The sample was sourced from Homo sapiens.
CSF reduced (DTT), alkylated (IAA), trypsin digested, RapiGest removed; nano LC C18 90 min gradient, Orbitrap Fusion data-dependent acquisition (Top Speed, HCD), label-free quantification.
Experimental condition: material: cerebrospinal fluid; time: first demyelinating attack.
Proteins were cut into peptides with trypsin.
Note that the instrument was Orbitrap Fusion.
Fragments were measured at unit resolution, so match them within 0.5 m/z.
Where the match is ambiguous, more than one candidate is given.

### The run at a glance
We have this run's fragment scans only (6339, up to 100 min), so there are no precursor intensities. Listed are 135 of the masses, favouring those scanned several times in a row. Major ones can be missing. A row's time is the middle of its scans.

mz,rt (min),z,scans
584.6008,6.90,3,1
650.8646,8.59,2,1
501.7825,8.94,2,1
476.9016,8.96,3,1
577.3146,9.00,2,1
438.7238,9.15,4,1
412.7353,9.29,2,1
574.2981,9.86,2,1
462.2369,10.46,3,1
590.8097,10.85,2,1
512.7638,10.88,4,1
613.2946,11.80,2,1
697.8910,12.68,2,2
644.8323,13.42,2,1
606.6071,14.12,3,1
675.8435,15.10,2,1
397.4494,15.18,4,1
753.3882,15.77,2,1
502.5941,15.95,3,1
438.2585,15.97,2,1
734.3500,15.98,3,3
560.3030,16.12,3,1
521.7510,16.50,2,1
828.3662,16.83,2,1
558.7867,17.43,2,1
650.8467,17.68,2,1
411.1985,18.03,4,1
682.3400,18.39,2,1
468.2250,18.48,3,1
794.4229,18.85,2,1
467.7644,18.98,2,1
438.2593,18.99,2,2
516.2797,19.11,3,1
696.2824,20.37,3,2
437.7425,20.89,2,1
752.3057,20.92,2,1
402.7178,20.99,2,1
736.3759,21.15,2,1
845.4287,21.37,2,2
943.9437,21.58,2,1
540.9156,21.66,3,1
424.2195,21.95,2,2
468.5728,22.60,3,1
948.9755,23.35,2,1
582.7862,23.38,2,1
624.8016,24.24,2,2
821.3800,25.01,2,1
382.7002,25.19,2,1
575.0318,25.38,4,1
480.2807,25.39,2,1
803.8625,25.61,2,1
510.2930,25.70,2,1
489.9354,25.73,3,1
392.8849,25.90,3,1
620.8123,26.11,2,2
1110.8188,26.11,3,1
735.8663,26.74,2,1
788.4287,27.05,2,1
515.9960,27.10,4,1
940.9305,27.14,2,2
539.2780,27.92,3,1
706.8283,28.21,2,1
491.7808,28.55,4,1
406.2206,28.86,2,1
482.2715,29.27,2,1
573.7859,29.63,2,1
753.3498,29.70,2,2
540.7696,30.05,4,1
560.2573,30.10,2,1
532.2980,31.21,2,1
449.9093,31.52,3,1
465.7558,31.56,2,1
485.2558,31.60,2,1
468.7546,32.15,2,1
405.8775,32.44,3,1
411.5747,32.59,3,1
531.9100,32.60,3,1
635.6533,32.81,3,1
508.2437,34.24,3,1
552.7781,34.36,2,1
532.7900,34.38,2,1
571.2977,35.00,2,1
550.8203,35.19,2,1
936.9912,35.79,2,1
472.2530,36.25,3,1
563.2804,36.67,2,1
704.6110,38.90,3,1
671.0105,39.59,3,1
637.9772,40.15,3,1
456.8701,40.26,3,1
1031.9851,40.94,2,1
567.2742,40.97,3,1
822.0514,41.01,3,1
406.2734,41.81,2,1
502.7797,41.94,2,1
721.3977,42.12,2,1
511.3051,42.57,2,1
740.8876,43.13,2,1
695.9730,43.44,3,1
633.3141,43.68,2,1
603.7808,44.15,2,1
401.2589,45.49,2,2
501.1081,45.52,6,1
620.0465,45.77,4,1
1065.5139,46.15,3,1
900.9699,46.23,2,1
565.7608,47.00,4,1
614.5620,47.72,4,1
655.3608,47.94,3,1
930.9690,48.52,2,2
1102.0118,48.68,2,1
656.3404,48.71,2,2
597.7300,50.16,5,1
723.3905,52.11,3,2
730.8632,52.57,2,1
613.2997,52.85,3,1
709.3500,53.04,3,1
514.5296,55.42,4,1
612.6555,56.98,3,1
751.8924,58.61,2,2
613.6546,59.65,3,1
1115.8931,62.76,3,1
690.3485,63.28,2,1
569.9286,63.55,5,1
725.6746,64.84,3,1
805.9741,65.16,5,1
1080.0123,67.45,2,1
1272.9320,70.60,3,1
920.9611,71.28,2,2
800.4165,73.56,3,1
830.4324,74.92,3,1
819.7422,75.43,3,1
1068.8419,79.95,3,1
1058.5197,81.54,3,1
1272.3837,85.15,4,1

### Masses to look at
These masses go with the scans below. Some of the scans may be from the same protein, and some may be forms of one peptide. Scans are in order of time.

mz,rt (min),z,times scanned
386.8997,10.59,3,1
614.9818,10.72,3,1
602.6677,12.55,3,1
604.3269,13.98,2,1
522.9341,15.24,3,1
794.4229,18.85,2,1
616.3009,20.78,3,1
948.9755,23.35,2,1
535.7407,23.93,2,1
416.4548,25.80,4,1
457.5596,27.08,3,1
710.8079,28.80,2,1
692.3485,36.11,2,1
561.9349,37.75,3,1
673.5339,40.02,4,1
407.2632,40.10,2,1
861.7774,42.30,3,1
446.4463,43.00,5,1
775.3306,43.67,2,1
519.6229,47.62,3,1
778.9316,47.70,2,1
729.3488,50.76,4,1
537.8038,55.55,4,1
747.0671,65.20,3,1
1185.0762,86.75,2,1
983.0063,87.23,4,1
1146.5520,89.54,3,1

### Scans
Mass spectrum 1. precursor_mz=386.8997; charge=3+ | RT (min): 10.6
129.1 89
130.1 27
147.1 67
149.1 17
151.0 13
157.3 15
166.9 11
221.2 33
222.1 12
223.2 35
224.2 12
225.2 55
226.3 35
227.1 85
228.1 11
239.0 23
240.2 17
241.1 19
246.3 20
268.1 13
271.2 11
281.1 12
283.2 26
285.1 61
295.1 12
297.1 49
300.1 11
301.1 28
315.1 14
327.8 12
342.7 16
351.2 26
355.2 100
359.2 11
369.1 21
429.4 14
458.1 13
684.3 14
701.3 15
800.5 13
Proposed peptide: KRATEDVLVK
Confidence in the match: 0.99
Fragment annotation: 147.1 = y1, 246.3 = y2, 359.2 = y3, 458.1 = y4, 285.1 = b2, 701.3 = b6, 351.2 = b6^2, 800.5 = b7, 129.1 = y1-H2O, 268.1 = b2-NH3

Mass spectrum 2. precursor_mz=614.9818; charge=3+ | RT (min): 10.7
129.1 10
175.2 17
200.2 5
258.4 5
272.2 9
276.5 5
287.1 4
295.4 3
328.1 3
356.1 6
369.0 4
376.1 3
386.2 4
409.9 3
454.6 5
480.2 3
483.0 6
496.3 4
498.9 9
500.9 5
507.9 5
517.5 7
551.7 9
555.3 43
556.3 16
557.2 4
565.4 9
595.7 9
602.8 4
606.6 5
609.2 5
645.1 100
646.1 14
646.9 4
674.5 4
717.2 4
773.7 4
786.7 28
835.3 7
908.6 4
Proposed peptide: RN(deam)PADPQRIPSNPSHR
Confidence in the match: 0.85
Other possibilities: something unlisted, 0.15
Fragment annotation: 175.2 = y1, 200.2 = y3^2, 496.3 = y4, 454.6 = y8^2, 645.1 = y11^2, 786.7 = y14^2, 272.2 = b2, 555.3 = b5, 674.5 = b12^2, 129.1 = a1, 556.3 = b5 M+1

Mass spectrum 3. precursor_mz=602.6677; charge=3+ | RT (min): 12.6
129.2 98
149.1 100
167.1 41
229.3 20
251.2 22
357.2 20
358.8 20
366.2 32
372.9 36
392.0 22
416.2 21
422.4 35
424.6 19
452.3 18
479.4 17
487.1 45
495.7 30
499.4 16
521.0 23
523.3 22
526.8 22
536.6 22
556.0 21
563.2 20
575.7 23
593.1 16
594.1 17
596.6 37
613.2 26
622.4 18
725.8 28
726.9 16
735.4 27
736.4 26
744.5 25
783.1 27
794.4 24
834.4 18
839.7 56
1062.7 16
Proposed peptide: KLDHLHVEVTASNSKK
Confidence in the match: 0.99
Fragment annotation: 563.2 = y5, 735.4 = y7, 834.4 = y8, 1062.7 = y10, 725.8 = y13^2, 783.1 = y14^2, 839.7 = y15^2, 357.2 = b3, 744.5 = b6, 372.9 = b6^2, 422.4 = b7^2, 487.1 = b8^2, 536.6 = b9^2, 622.4 = b11^2, 129.2 = y1-H2O, 596.6 = parent-H2O^3

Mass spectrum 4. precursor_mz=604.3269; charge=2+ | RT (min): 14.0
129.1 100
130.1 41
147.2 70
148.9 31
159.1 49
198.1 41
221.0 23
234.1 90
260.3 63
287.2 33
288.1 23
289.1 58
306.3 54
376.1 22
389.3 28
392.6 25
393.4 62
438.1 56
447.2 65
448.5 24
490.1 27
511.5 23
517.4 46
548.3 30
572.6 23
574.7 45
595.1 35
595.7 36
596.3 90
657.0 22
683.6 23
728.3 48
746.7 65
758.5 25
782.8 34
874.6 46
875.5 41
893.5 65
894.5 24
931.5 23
Proposed peptide: WFKNDKEIK
Confidence in the match: 0.99
Fragment annotation: 147.2 = y1, 260.3 = y2, 389.3 = y3, 517.4 = y4, 746.7 = y6, 874.6 = y7, 511.5 = y8^2, 931.5 = b7-NH3, 306.3 = a2, 595.7 = parent-H2O^2

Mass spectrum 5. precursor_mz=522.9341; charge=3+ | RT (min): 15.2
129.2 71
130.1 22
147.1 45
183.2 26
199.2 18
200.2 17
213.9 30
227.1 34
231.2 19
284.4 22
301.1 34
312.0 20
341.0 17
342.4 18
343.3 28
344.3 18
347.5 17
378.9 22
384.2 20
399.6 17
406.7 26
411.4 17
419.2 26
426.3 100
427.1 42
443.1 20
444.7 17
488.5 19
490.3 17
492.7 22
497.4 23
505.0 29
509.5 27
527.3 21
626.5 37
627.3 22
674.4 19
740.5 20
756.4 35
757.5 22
Proposed peptide: no reliable match

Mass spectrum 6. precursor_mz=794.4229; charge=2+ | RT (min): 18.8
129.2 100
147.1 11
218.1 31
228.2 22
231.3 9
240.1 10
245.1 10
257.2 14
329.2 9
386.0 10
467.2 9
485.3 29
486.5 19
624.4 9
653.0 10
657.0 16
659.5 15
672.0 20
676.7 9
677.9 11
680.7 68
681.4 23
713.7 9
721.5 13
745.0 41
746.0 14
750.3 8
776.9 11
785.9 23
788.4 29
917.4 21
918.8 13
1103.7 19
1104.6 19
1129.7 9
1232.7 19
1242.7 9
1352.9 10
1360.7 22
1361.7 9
Proposed peptide: VKKEWEEAELQAK
Confidence in the match: 0.99
Fragment annotation: 147.1 = y1, 218.1 = y2, 659.5 = y6, 788.4 = y7, 917.4 = y8, 1232.7 = y10, 1360.7 = y11, 680.7 = y11^2, 745.0 = y12^2, 228.2 = b2, 485.3 = b4, 1129.7 = b9, 1242.7 = b10, 721.5 = b12^2, 129.2 = y1-H2O, 329.2 = y3-NH3, 672.0 = y11-H2O^2, 467.2 = b4-H2O, 1361.7 = y11 M+1

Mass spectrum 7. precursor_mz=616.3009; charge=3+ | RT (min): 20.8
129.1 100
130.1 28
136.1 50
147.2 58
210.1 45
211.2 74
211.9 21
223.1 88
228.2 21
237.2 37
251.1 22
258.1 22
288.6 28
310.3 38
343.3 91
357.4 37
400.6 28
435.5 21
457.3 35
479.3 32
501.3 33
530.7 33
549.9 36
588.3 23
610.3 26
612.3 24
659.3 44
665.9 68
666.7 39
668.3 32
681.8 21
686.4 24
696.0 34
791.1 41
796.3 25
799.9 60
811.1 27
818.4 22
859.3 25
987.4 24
Proposed peptide: ARPPGPHSSPNYEFYK
Confidence in the match: 0.99
Fragment annotation: 147.2 = y1, 310.3 = y2, 457.3 = y3, 228.2 = b2, 211.9 = b4^2, 479.3 = b5, 288.6 = b6^2, 357.4 = b7^2, 400.6 = b8^2, 549.9 = b11^2, 696.0 = b13^2, 129.1 = y1-H2O, 435.5 = b9-H2O^2, 610.3 = parent-H2O^3, 136.1 = immonium Y

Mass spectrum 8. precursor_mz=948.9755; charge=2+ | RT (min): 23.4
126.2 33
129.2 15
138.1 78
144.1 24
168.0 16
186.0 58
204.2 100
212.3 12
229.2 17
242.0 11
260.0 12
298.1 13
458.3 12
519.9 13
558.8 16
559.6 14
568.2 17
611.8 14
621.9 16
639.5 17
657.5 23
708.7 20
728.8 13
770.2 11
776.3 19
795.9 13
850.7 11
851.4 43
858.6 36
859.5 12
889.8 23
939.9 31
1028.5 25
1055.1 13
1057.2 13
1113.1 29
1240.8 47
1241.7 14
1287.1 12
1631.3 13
Proposed peptide: IKTDGAAPN(deam)VAPSDVGGGGGR
Confidence in the match: 0.85
Other possibilities: something unlisted, 0.15
Fragment annotation: 858.6 = y10, 1028.5 = y12, 1240.8 = y14, 458.3 = b4, 657.5 = b7, 639.5 = b7-H2O, 851.4 = b9-H2O, 939.9 = parent-H2O^2, 859.5 = y10 M+1, 1241.7 = y14 M+1

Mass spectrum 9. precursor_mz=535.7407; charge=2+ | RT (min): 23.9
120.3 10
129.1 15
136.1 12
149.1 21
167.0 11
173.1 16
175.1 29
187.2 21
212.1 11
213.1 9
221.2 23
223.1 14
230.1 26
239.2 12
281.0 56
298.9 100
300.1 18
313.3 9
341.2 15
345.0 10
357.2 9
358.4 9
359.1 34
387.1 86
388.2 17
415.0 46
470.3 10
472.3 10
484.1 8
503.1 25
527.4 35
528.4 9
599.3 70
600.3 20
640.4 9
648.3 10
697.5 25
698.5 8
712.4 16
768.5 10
Proposed peptide: DGGELPDPDR
Confidence in the match: 0.99
Fragment annotation: 175.1 = y1, 387.1 = y3, 599.3 = y5, 712.4 = y6, 173.1 = b2, 230.1 = b3, 359.1 = b4, 472.3 = b5, 212.1 = b3-H2O, 341.2 = b4-H2O, 388.2 = y3 M+1, 600.3 = y5 M+1

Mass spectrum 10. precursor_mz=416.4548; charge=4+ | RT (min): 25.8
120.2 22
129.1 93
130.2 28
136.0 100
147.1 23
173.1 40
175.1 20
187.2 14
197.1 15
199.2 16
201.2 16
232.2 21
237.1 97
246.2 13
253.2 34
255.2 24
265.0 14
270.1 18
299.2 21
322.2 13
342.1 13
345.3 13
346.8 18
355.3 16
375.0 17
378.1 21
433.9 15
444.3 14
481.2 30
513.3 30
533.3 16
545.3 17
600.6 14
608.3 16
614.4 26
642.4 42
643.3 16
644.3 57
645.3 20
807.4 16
Proposed peptide: LRENELTYYCCKK
Confidence in the match: 0.99
Fragment annotation: 147.1 = y1, 378.1 = y3, 481.2 = y4, 644.3 = y5, 807.4 = y6, 270.1 = b2, 513.3 = b4, 642.4 = b5, 129.1 = y1-H2O, 136.0 = immonium Y, 645.3 = y5 M+1

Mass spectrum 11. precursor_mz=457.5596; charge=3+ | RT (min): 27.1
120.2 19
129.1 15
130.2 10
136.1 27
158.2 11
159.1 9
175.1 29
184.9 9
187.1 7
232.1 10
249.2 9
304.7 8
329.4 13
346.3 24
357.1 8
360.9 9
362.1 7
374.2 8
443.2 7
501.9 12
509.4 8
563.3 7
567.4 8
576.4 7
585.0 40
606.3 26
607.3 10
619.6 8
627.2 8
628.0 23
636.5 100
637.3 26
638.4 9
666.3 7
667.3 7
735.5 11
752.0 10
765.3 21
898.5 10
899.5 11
Proposed peptide: VCNRYEFLNGR
Confidence in the match: 0.99
Fragment annotation: 175.1 = y1, 232.1 = y2, 346.3 = y3, 606.3 = y5, 735.5 = y6, 898.5 = y7, 585.0 = y9^2, 636.5 = y10^2, 765.3 = b6, 158.2 = y1-NH3, 374.2 = b6-H2O^2, 120.2 = immonium F, 136.1 = immonium Y, 607.3 = y5 M+1

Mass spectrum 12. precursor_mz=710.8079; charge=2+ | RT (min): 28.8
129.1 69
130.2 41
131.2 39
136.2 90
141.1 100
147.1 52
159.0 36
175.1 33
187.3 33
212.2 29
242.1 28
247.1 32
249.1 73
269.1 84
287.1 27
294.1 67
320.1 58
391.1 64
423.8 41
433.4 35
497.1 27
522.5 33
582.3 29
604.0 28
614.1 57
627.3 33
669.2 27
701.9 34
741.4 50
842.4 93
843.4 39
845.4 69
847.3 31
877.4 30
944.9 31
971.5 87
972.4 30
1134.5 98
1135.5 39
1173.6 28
Proposed peptide: GTQYETNSMDFK
Confidence in the match: 0.99
Fragment annotation: 147.1 = y1, 294.1 = y2, 627.3 = y5, 741.4 = y6, 842.4 = y7, 971.5 = y8, 1134.5 = y9, 159.0 = b2, 287.1 = b3, 129.1 = y1-H2O, 141.1 = b2-H2O, 269.1 = b3-H2O, 701.9 = parent-H2O^2, 136.2 = immonium Y, 843.4 = y7 M+1, 972.4 = y8 M+1, 1135.5 = y9 M+1

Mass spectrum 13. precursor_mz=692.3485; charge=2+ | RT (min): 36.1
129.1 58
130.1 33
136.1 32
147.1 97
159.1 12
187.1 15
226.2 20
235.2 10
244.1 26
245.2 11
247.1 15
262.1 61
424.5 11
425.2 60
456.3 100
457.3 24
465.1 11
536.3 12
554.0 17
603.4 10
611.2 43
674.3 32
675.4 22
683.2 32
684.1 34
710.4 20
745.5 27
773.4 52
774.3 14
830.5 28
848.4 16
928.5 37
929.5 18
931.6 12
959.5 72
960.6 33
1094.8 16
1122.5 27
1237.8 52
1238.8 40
Proposed peptide: RALDFAVGEYN(deam)K
Confidence in the match: 0.99
Fragment annotation: 147.1 = y1, 262.1 = y2, 425.2 = y3, 554.0 = y4, 611.2 = y5, 710.4 = y6, 928.5 = y8, 456.3 = b4, 603.4 = b5, 674.3 = b6, 773.4 = b7, 830.5 = b8, 959.5 = b9, 1122.5 = b10, 244.1 = y2-H2O, 536.3 = y4-H2O, 129.1 = a1, 745.5 = a7, 683.2 = parent-H2O^2, 684.1 = parent-NH3^2, 136.1 = immonium Y, 457.3 = b4 M+1, 774.3 = b7 M+1, 929.5 = y8 M+1, 960.6 = b9 M+1

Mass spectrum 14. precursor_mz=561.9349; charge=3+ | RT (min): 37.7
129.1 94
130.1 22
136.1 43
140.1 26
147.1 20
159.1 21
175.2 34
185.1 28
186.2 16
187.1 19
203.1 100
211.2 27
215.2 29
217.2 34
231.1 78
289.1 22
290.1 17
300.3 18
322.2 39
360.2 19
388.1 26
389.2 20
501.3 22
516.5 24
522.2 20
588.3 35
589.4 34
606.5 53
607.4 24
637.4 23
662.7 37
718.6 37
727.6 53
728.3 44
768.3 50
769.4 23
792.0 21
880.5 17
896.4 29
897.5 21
Proposed peptide: TEEISEVKMDAEFR
Confidence in the match: 0.99
Fragment annotation: 175.2 = y1, 322.2 = y2, 522.2 = y4, 637.4 = y5, 768.3 = y6, 896.4 = y7, 606.5 = y10^2, 662.7 = y11^2, 727.6 = y12^2, 792.0 = y13^2, 231.1 = b2, 360.2 = b3, 203.1 = a2, 769.4 = y6 M+1, 897.5 = y7 M+1

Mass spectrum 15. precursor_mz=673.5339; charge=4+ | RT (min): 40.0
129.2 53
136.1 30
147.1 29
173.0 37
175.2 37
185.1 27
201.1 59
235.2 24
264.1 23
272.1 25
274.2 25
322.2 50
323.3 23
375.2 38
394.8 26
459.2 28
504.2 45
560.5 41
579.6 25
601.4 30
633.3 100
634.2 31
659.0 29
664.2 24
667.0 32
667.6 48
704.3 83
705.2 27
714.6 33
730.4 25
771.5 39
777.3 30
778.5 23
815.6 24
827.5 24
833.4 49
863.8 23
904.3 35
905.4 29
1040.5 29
Proposed peptide: GGEERVGEEDEEAAEAEAEAEEAER
Confidence in the match: 0.90
Fragment annotation: 175.2 = y1, 375.2 = y3, 504.2 = y4, 633.3 = y5, 704.3 = y6, 833.4 = y7, 904.3 = y8, 659.0 = b12^2, 634.2 = y5 M+1, 705.2 = y6 M+1

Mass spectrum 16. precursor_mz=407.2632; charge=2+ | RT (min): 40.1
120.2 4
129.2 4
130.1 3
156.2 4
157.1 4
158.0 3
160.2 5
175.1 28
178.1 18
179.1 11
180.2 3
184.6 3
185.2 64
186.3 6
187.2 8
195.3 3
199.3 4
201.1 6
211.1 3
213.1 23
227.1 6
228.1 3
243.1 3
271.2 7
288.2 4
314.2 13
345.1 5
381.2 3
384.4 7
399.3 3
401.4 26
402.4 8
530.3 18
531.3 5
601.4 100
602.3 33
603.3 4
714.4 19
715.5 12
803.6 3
Proposed peptide: none found

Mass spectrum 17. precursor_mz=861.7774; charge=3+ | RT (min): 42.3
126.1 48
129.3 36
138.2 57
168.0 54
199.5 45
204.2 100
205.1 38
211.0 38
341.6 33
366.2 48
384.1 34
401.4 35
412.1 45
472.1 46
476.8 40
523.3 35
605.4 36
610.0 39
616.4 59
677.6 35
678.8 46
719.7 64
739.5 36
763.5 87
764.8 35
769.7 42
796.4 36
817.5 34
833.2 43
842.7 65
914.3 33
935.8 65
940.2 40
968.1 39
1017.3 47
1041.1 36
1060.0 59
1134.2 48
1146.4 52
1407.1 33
Proposed peptide: KAVIQHFQEKVESLEQEAANER
Confidence in the match: 0.90
Fragment annotation: 817.5 = y7, 1146.4 = y10, 412.1 = b4, 476.8 = b8^2, 605.4 = b10^2, 719.7 = b12^2

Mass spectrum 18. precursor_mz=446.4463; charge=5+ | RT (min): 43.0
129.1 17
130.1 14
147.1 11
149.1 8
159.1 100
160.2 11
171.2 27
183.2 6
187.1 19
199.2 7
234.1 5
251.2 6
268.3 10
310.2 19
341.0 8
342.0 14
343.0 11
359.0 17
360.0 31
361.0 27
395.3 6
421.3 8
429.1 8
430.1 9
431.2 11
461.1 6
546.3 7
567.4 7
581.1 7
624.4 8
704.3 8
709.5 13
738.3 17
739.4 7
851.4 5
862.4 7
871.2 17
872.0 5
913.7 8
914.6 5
Proposed peptide: VVSVLTVLHQDWLNGKEYK
Confidence in the match: 0.90
Fragment annotation: 147.1 = y1, 310.2 = y2, 567.4 = y4, 624.4 = y5, 738.3 = y6, 851.4 = y7, 709.5 = y11^2, 199.2 = b2, 129.1 = y1-H2O, 421.3 = y3-H2O, 268.3 = b3-H2O, 171.2 = a2, 159.1 = immonium W, 739.4 = y6 M+1

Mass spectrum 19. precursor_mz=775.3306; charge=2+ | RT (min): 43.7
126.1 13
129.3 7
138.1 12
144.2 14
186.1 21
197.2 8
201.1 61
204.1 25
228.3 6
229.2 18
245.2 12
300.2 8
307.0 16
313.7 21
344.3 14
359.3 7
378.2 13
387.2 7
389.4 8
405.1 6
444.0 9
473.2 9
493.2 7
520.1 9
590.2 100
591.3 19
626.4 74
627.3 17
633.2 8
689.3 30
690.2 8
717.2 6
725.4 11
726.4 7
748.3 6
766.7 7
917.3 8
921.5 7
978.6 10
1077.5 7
Proposed peptide: DIDEC(cam)DIVPDAC(cam)K
Confidence in the match: 0.99
Fragment annotation: 307.0 = y2, 378.2 = y3, 493.2 = y4, 590.2 = y5, 689.3 = y6, 917.3 = y8, 1077.5 = y9, 229.2 = b2, 344.3 = b3, 473.2 = b4, 633.2 = b5, 748.3 = b6, 201.1 = a2, 591.3 = y5 M+1, 690.2 = y6 M+1

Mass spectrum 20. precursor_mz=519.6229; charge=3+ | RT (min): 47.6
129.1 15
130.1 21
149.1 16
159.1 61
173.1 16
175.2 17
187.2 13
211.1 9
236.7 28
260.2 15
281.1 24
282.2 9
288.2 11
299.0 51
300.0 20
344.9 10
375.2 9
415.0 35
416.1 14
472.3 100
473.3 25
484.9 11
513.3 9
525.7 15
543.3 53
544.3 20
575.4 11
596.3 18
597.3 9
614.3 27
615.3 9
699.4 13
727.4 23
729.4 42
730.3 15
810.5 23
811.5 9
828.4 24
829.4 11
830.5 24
Proposed peptide: NRELTITWAPLSR
Confidence in the match: 0.99
Fragment annotation: 175.2 = y1, 375.2 = y3, 472.3 = y4, 236.7 = y4^2, 543.3 = y5, 729.4 = y6, 830.5 = y7, 513.3 = b4, 614.3 = b5, 727.4 = b6, 828.4 = b7, 415.0 = b7^2, 596.3 = b5-H2O, 810.5 = b7-H2O, 159.1 = immonium W, 473.3 = y4 M+1, 544.3 = y5 M+1, 615.3 = b5 M+1, 730.3 = y6 M+1, 811.5 = b7-H2O M+1, 829.4 = b7 M+1

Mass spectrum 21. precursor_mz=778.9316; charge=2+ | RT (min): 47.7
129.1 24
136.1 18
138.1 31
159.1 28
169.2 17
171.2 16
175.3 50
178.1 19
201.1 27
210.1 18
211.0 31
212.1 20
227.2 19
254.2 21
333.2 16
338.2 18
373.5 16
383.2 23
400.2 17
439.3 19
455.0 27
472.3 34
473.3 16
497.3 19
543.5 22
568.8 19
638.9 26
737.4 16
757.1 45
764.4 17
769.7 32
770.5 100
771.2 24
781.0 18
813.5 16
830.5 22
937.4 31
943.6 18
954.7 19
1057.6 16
The same neutral mass as scan 20, in a different charge state and at about the same time. The peaks in common include that scan's y1, y4, y5 and y7.
Proposed peptide: NRELTITWAPLSR
Confidence in the match: 0.99
Fragment annotation: 175.3 = y1, 472.3 = y4, 543.5 = y5, 830.5 = y7, 943.6 = y8, 400.2 = b3, 813.5 = y7-NH3, 254.2 = b2-NH3, 383.2 = b3-NH3, 769.7 = parent-H2O^2, 159.1 = immonium W

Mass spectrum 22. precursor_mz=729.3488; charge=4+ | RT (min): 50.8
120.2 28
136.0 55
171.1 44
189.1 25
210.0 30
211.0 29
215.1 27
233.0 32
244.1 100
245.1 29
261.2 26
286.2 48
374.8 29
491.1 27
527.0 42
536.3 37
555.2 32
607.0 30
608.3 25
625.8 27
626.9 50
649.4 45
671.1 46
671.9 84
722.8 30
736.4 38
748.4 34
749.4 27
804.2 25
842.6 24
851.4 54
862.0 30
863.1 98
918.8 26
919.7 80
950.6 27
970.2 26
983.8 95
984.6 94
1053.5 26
Proposed peptide: ERHIIVAC(cam)EGSPYVPVHFDASVEDST
Confidence in the match: 0.90
Fragment annotation: 970.2 = y9, 286.2 = b2, 536.3 = b4, 649.4 = b5, 748.4 = b6, 374.8 = b6^2, 555.2 = b9^2, 626.9 = b11^2, 736.4 = b19^3, 189.1 = y2-H2O, 136.0 = immonium Y

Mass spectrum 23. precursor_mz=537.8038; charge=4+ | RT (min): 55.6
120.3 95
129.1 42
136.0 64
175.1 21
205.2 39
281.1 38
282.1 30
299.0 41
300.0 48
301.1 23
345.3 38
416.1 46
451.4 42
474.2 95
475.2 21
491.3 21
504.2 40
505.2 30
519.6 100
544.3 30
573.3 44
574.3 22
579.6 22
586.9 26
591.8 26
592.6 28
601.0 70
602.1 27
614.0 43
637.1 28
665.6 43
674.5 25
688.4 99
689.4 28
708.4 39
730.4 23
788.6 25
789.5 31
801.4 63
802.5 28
Proposed peptide: ARKQIVAGVNYFLDVELGR
Confidence in the match: 0.99
Fragment annotation: 175.1 = y1, 345.3 = y3, 474.2 = y4, 573.3 = y5, 688.4 = y6, 801.4 = y7, 519.6 = b10^2, 601.0 = b11^2, 674.5 = b12^2, 788.6 = b14^2, 591.8 = b11-H2O^2, 120.3 = immonium F, 136.0 = immonium Y, 475.2 = y4 M+1, 574.3 = y5 M+1, 689.4 = y6 M+1, 802.5 = y7 M+1

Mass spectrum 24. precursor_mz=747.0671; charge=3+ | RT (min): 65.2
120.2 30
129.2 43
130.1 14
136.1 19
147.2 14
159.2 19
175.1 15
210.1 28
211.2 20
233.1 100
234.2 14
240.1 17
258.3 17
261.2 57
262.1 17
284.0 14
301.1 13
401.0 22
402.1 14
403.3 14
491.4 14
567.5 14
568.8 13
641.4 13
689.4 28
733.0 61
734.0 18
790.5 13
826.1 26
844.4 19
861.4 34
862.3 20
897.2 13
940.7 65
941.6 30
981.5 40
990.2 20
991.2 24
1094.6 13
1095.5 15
Proposed peptide: FIVSAAADSPWLHVQEITVR
Confidence in the match: 0.99
Fragment annotation: 175.1 = y1, 981.5 = y8, 491.4 = y8^2, 1094.6 = y9, 733.0 = y12^2, 790.5 = y13^2, 826.1 = y14^2, 861.4 = y15^2, 897.2 = y16^2, 940.7 = y17^2, 990.2 = y18^2, 261.2 = b2, 233.1 = a2, 689.4 = y11^2 or b13-H2O^2, 844.4 = y7 or b9-H2O, 120.2 = immonium F, 159.2 = immonium W

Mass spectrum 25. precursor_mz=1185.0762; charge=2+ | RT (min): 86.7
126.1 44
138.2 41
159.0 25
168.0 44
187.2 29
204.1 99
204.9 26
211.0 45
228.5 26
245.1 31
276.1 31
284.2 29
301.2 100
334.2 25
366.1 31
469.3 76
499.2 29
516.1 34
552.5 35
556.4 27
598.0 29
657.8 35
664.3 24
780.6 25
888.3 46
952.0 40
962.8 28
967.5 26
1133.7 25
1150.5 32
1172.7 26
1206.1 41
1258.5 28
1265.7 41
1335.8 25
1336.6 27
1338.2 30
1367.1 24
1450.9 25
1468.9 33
Proposed peptide: GEFNLMNLDYEISFGGIPAPGK
Confidence in the match: 0.90
Fragment annotation: 204.1 = y2, 301.2 = y3, 469.3 = y5, 1172.7 = y12, 1335.8 = y13, 1450.9 = y14, 187.2 = b2, 334.2 = b3, 284.2 = y3-NH3, 159.0 = a2, 664.3 = a6

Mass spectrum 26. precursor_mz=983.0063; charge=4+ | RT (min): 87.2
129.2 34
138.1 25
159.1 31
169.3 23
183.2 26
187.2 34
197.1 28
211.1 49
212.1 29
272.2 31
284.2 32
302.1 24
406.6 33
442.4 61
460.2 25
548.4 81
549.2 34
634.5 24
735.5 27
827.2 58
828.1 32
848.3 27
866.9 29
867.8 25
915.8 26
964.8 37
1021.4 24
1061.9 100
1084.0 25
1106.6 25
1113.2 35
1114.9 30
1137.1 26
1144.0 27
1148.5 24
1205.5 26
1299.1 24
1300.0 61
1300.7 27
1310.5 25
Proposed peptide: ITSWMEPIVKFPGAVDGATYILVMVDPDAPSRAEPR
Confidence in the match: 0.90
Fragment annotation: 272.2 = y2, 442.4 = y8^2, 548.4 = y10^2, 1137.1 = y21^2, 1299.1 = y25^2, 866.9 = y25^3, 915.8 = y26^3, 302.1 = b3, 1310.5 = b24^2, 197.1 = b2-H2O, 284.2 = b3-H2O, 187.2 = a2, 460.2 = a4, 159.1 = immonium W

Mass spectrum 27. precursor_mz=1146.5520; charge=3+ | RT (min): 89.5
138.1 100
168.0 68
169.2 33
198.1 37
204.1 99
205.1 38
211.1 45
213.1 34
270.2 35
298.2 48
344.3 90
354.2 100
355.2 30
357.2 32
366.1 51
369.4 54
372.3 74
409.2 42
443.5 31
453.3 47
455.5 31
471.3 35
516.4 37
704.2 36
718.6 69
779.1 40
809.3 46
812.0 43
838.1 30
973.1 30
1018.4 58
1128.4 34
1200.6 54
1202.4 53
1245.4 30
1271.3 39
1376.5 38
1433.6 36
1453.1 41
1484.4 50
Proposed peptide: GTGGVVTDFDGDGMLDLILSHGESM(ox)AQPLSVFR
Confidence in the match: 0.80
Other possibilities: GTGGVVTDFDGDGM(ox)LDLILSHGESMAQPLSVFR, 0.05
Positional isomers that this scan does not fully resolve.
Fragment annotation (first sequence): 211.1 = y3^2, 718.6 = y6, 838.1 = y15^2, 1245.4 = y23^2, 1376.5 = y25^2, 1433.6 = y26^2, 1484.4 = y27^2, 372.3 = b5, 471.3 = b6, 354.2 = b5-H2O, 355.2 = b5-H2O M+1

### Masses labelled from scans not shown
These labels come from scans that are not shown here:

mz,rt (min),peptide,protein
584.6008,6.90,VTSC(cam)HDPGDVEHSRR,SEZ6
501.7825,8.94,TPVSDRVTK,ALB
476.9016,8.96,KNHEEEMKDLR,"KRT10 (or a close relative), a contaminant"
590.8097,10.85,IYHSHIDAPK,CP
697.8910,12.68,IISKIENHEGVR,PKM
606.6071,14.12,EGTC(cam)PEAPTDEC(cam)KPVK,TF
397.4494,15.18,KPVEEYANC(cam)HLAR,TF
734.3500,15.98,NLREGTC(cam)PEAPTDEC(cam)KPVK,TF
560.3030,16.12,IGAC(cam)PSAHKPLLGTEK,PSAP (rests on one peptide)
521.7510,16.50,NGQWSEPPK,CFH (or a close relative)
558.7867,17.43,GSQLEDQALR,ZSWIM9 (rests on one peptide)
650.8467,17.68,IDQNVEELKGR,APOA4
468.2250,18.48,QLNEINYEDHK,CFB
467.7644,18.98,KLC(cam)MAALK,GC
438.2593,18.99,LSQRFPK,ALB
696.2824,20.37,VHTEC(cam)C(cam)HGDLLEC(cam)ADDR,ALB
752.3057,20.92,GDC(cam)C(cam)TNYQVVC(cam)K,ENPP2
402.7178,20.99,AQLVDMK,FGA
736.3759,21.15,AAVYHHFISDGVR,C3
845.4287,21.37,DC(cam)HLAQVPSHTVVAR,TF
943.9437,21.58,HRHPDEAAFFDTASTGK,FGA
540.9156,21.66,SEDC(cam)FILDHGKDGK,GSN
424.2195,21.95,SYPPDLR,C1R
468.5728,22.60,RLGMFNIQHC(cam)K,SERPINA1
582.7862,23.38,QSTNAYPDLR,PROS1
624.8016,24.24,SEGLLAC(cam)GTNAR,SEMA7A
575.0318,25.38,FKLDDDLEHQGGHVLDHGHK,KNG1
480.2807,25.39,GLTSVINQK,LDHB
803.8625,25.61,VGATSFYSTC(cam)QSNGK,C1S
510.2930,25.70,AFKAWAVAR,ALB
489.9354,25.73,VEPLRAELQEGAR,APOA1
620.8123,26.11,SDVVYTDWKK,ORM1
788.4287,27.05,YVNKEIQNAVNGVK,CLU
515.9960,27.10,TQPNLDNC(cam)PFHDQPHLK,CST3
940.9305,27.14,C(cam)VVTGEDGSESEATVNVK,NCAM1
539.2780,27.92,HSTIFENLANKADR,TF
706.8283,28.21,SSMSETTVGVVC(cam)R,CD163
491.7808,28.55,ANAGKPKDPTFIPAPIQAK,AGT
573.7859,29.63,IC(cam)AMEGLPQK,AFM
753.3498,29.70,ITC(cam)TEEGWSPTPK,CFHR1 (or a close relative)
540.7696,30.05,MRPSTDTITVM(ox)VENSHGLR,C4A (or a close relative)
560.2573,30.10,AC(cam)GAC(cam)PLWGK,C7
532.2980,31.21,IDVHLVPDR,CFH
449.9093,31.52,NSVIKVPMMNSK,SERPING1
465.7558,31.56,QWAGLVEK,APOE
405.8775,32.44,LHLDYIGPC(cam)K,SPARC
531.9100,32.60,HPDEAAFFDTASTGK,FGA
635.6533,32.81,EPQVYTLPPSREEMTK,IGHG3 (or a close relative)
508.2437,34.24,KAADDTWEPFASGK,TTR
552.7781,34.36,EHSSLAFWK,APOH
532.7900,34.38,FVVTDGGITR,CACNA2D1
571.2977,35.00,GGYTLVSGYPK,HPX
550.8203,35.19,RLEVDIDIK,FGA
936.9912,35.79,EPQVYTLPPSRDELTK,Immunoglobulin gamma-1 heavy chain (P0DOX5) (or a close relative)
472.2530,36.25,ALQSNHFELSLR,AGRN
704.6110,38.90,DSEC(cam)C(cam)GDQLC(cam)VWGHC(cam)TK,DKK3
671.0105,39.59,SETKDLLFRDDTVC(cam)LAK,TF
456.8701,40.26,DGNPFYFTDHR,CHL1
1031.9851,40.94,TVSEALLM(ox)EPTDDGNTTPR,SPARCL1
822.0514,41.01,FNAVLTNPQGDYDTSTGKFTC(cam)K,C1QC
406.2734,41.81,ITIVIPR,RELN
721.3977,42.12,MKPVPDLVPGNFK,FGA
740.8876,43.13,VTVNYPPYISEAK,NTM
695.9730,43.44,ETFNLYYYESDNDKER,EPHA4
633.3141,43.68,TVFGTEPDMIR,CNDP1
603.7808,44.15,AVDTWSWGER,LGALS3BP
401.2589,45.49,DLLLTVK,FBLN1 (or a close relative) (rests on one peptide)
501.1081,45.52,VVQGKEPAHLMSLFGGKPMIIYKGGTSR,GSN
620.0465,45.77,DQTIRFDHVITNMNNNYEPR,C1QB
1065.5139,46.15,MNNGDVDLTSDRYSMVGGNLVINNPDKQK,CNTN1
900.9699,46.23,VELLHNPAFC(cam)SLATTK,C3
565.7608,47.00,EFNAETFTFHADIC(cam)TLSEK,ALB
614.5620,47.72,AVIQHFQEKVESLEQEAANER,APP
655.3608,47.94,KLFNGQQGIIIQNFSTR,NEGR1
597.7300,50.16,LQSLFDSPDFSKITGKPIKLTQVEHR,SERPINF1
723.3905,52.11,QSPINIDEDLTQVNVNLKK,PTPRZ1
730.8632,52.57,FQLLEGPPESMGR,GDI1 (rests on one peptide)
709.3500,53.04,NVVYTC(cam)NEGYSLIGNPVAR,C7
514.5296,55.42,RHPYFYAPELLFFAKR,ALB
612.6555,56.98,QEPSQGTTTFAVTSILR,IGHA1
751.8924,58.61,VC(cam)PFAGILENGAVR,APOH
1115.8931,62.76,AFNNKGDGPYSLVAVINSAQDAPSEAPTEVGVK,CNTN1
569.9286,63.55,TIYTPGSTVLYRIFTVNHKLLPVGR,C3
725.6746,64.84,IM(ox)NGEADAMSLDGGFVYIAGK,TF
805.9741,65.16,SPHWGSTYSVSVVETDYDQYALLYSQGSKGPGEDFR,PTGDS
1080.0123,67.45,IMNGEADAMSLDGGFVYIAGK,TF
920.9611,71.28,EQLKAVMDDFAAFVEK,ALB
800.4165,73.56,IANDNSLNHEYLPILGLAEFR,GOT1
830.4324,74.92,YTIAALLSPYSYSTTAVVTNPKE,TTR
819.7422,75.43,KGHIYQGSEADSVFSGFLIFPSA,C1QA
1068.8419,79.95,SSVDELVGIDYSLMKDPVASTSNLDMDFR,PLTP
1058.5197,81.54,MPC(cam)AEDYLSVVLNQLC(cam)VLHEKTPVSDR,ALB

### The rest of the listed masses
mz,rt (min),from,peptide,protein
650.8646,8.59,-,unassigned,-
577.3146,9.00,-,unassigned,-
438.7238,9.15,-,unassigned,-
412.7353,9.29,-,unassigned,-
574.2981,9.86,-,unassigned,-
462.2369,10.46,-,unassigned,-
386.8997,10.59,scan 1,KRATEDVLVK,CLSTN1
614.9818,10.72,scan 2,RN(deam)PADPQRIPSNPSHR,EFEMP1
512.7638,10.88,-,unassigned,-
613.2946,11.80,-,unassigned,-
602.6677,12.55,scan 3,KLDHLHVEVTASNSKK,ITIH5
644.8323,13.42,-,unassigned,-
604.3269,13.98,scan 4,WFKNDKEIK,CADM2
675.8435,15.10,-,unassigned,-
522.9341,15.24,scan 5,unassigned,-
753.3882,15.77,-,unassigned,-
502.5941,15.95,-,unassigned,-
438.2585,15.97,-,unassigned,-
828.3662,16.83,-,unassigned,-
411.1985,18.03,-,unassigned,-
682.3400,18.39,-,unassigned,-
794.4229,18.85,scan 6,VKKEWEEAELQAK,APLP2
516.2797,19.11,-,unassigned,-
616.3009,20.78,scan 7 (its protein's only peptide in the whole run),ARPPGPHSSPNYEFYK,EFNB3 (rests on one peptide)
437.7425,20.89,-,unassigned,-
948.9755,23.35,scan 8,IKTDGAAPN(deam)VAPSDVGGGGGR,CNTN1
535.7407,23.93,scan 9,DGGELPDPDR,CADM2
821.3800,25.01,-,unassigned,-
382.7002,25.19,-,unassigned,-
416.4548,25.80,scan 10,LRENELTYYCCKK,CD59
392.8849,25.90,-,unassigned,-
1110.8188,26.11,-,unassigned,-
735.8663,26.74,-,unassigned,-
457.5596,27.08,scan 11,VCNRYEFLNGR,PLG
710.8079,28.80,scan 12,GTQYETNSMDFK,CDH4
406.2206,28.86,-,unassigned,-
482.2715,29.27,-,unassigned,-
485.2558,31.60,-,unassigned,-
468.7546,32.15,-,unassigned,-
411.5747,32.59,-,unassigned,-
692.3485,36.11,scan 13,RALDFAVGEYN(deam)K,CST3
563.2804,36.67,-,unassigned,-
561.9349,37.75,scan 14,TEEISEVKMDAEFR,APP
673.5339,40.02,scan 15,GGEERVGEEDEEAAEAEAEAEEAER,VGF
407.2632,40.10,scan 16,unassigned,-
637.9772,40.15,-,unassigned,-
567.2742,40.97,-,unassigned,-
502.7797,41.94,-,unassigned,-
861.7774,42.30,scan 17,KAVIQHFQEKVESLEQEAANER,APP
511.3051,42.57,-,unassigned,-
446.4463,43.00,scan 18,VVSVLTVLHQDWLNGKEYK,Immunoglobulin gamma-1 heavy chain (P0DOX5) (or a close relative)
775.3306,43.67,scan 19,DIDEC(cam)DIVPDAC(cam)K,EFEMP1
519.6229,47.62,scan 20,NRELTITWAPLSR,CNTN1
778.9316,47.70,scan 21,NRELTITWAPLSR,CNTN1
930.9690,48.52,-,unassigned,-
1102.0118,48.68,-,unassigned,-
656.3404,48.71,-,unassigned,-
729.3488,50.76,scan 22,ERHIIVAC(cam)EGSPYVPVHFDASVEDST,RNASE1
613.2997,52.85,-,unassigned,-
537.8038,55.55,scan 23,ARKQIVAGVNYFLDVELGR,CST3
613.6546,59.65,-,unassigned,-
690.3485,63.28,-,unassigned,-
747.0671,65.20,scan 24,FIVSAAADSPWLHVQEITVR,FSTL4
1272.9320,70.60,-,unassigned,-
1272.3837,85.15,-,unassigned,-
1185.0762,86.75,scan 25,GEFNLMNLDYEISFGGIPAPGK,CNTNAP4
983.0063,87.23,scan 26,ITSWMEPIVKFPGAVDGATYILVMVDPDAPSRAEPR,PEBP4
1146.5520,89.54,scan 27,GTGGVVTDFDGDGMLDLILSHGESM(ox)AQPLSVFR (site uncertain),CRTAC1

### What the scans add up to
- Scans 2 and 19: 2 peptides of EGF-containing fibulin-like extracellular matrix protein 1 (EFEMP1, Q12805). These scans cover residues 44-56 and 141-156 of its 493 residues.
- Scans 4 and 9: 2 peptides of Cell adhesion molecule 2 (CADM2, Q8N3J6). These scans cover residues 159-167 and 264-273 of its 435 residues.
- Scans 8, 20 and 21: 2 peptides of Contactin-1 (CNTN1, Q12860). These scans cover residues 699-732 of its 1018 residues.
- Scans 13 and 23: 2 peptides of Cystatin-C (CST3, P01034). These scans cover residues 51-62 and 78-96 of its 146 residues.
- Scans 14 and 17: 2 peptides of Amyloid-beta precursor protein (APP, P05067). These scans cover residues 429-450 and 663-676 of its 770 residues.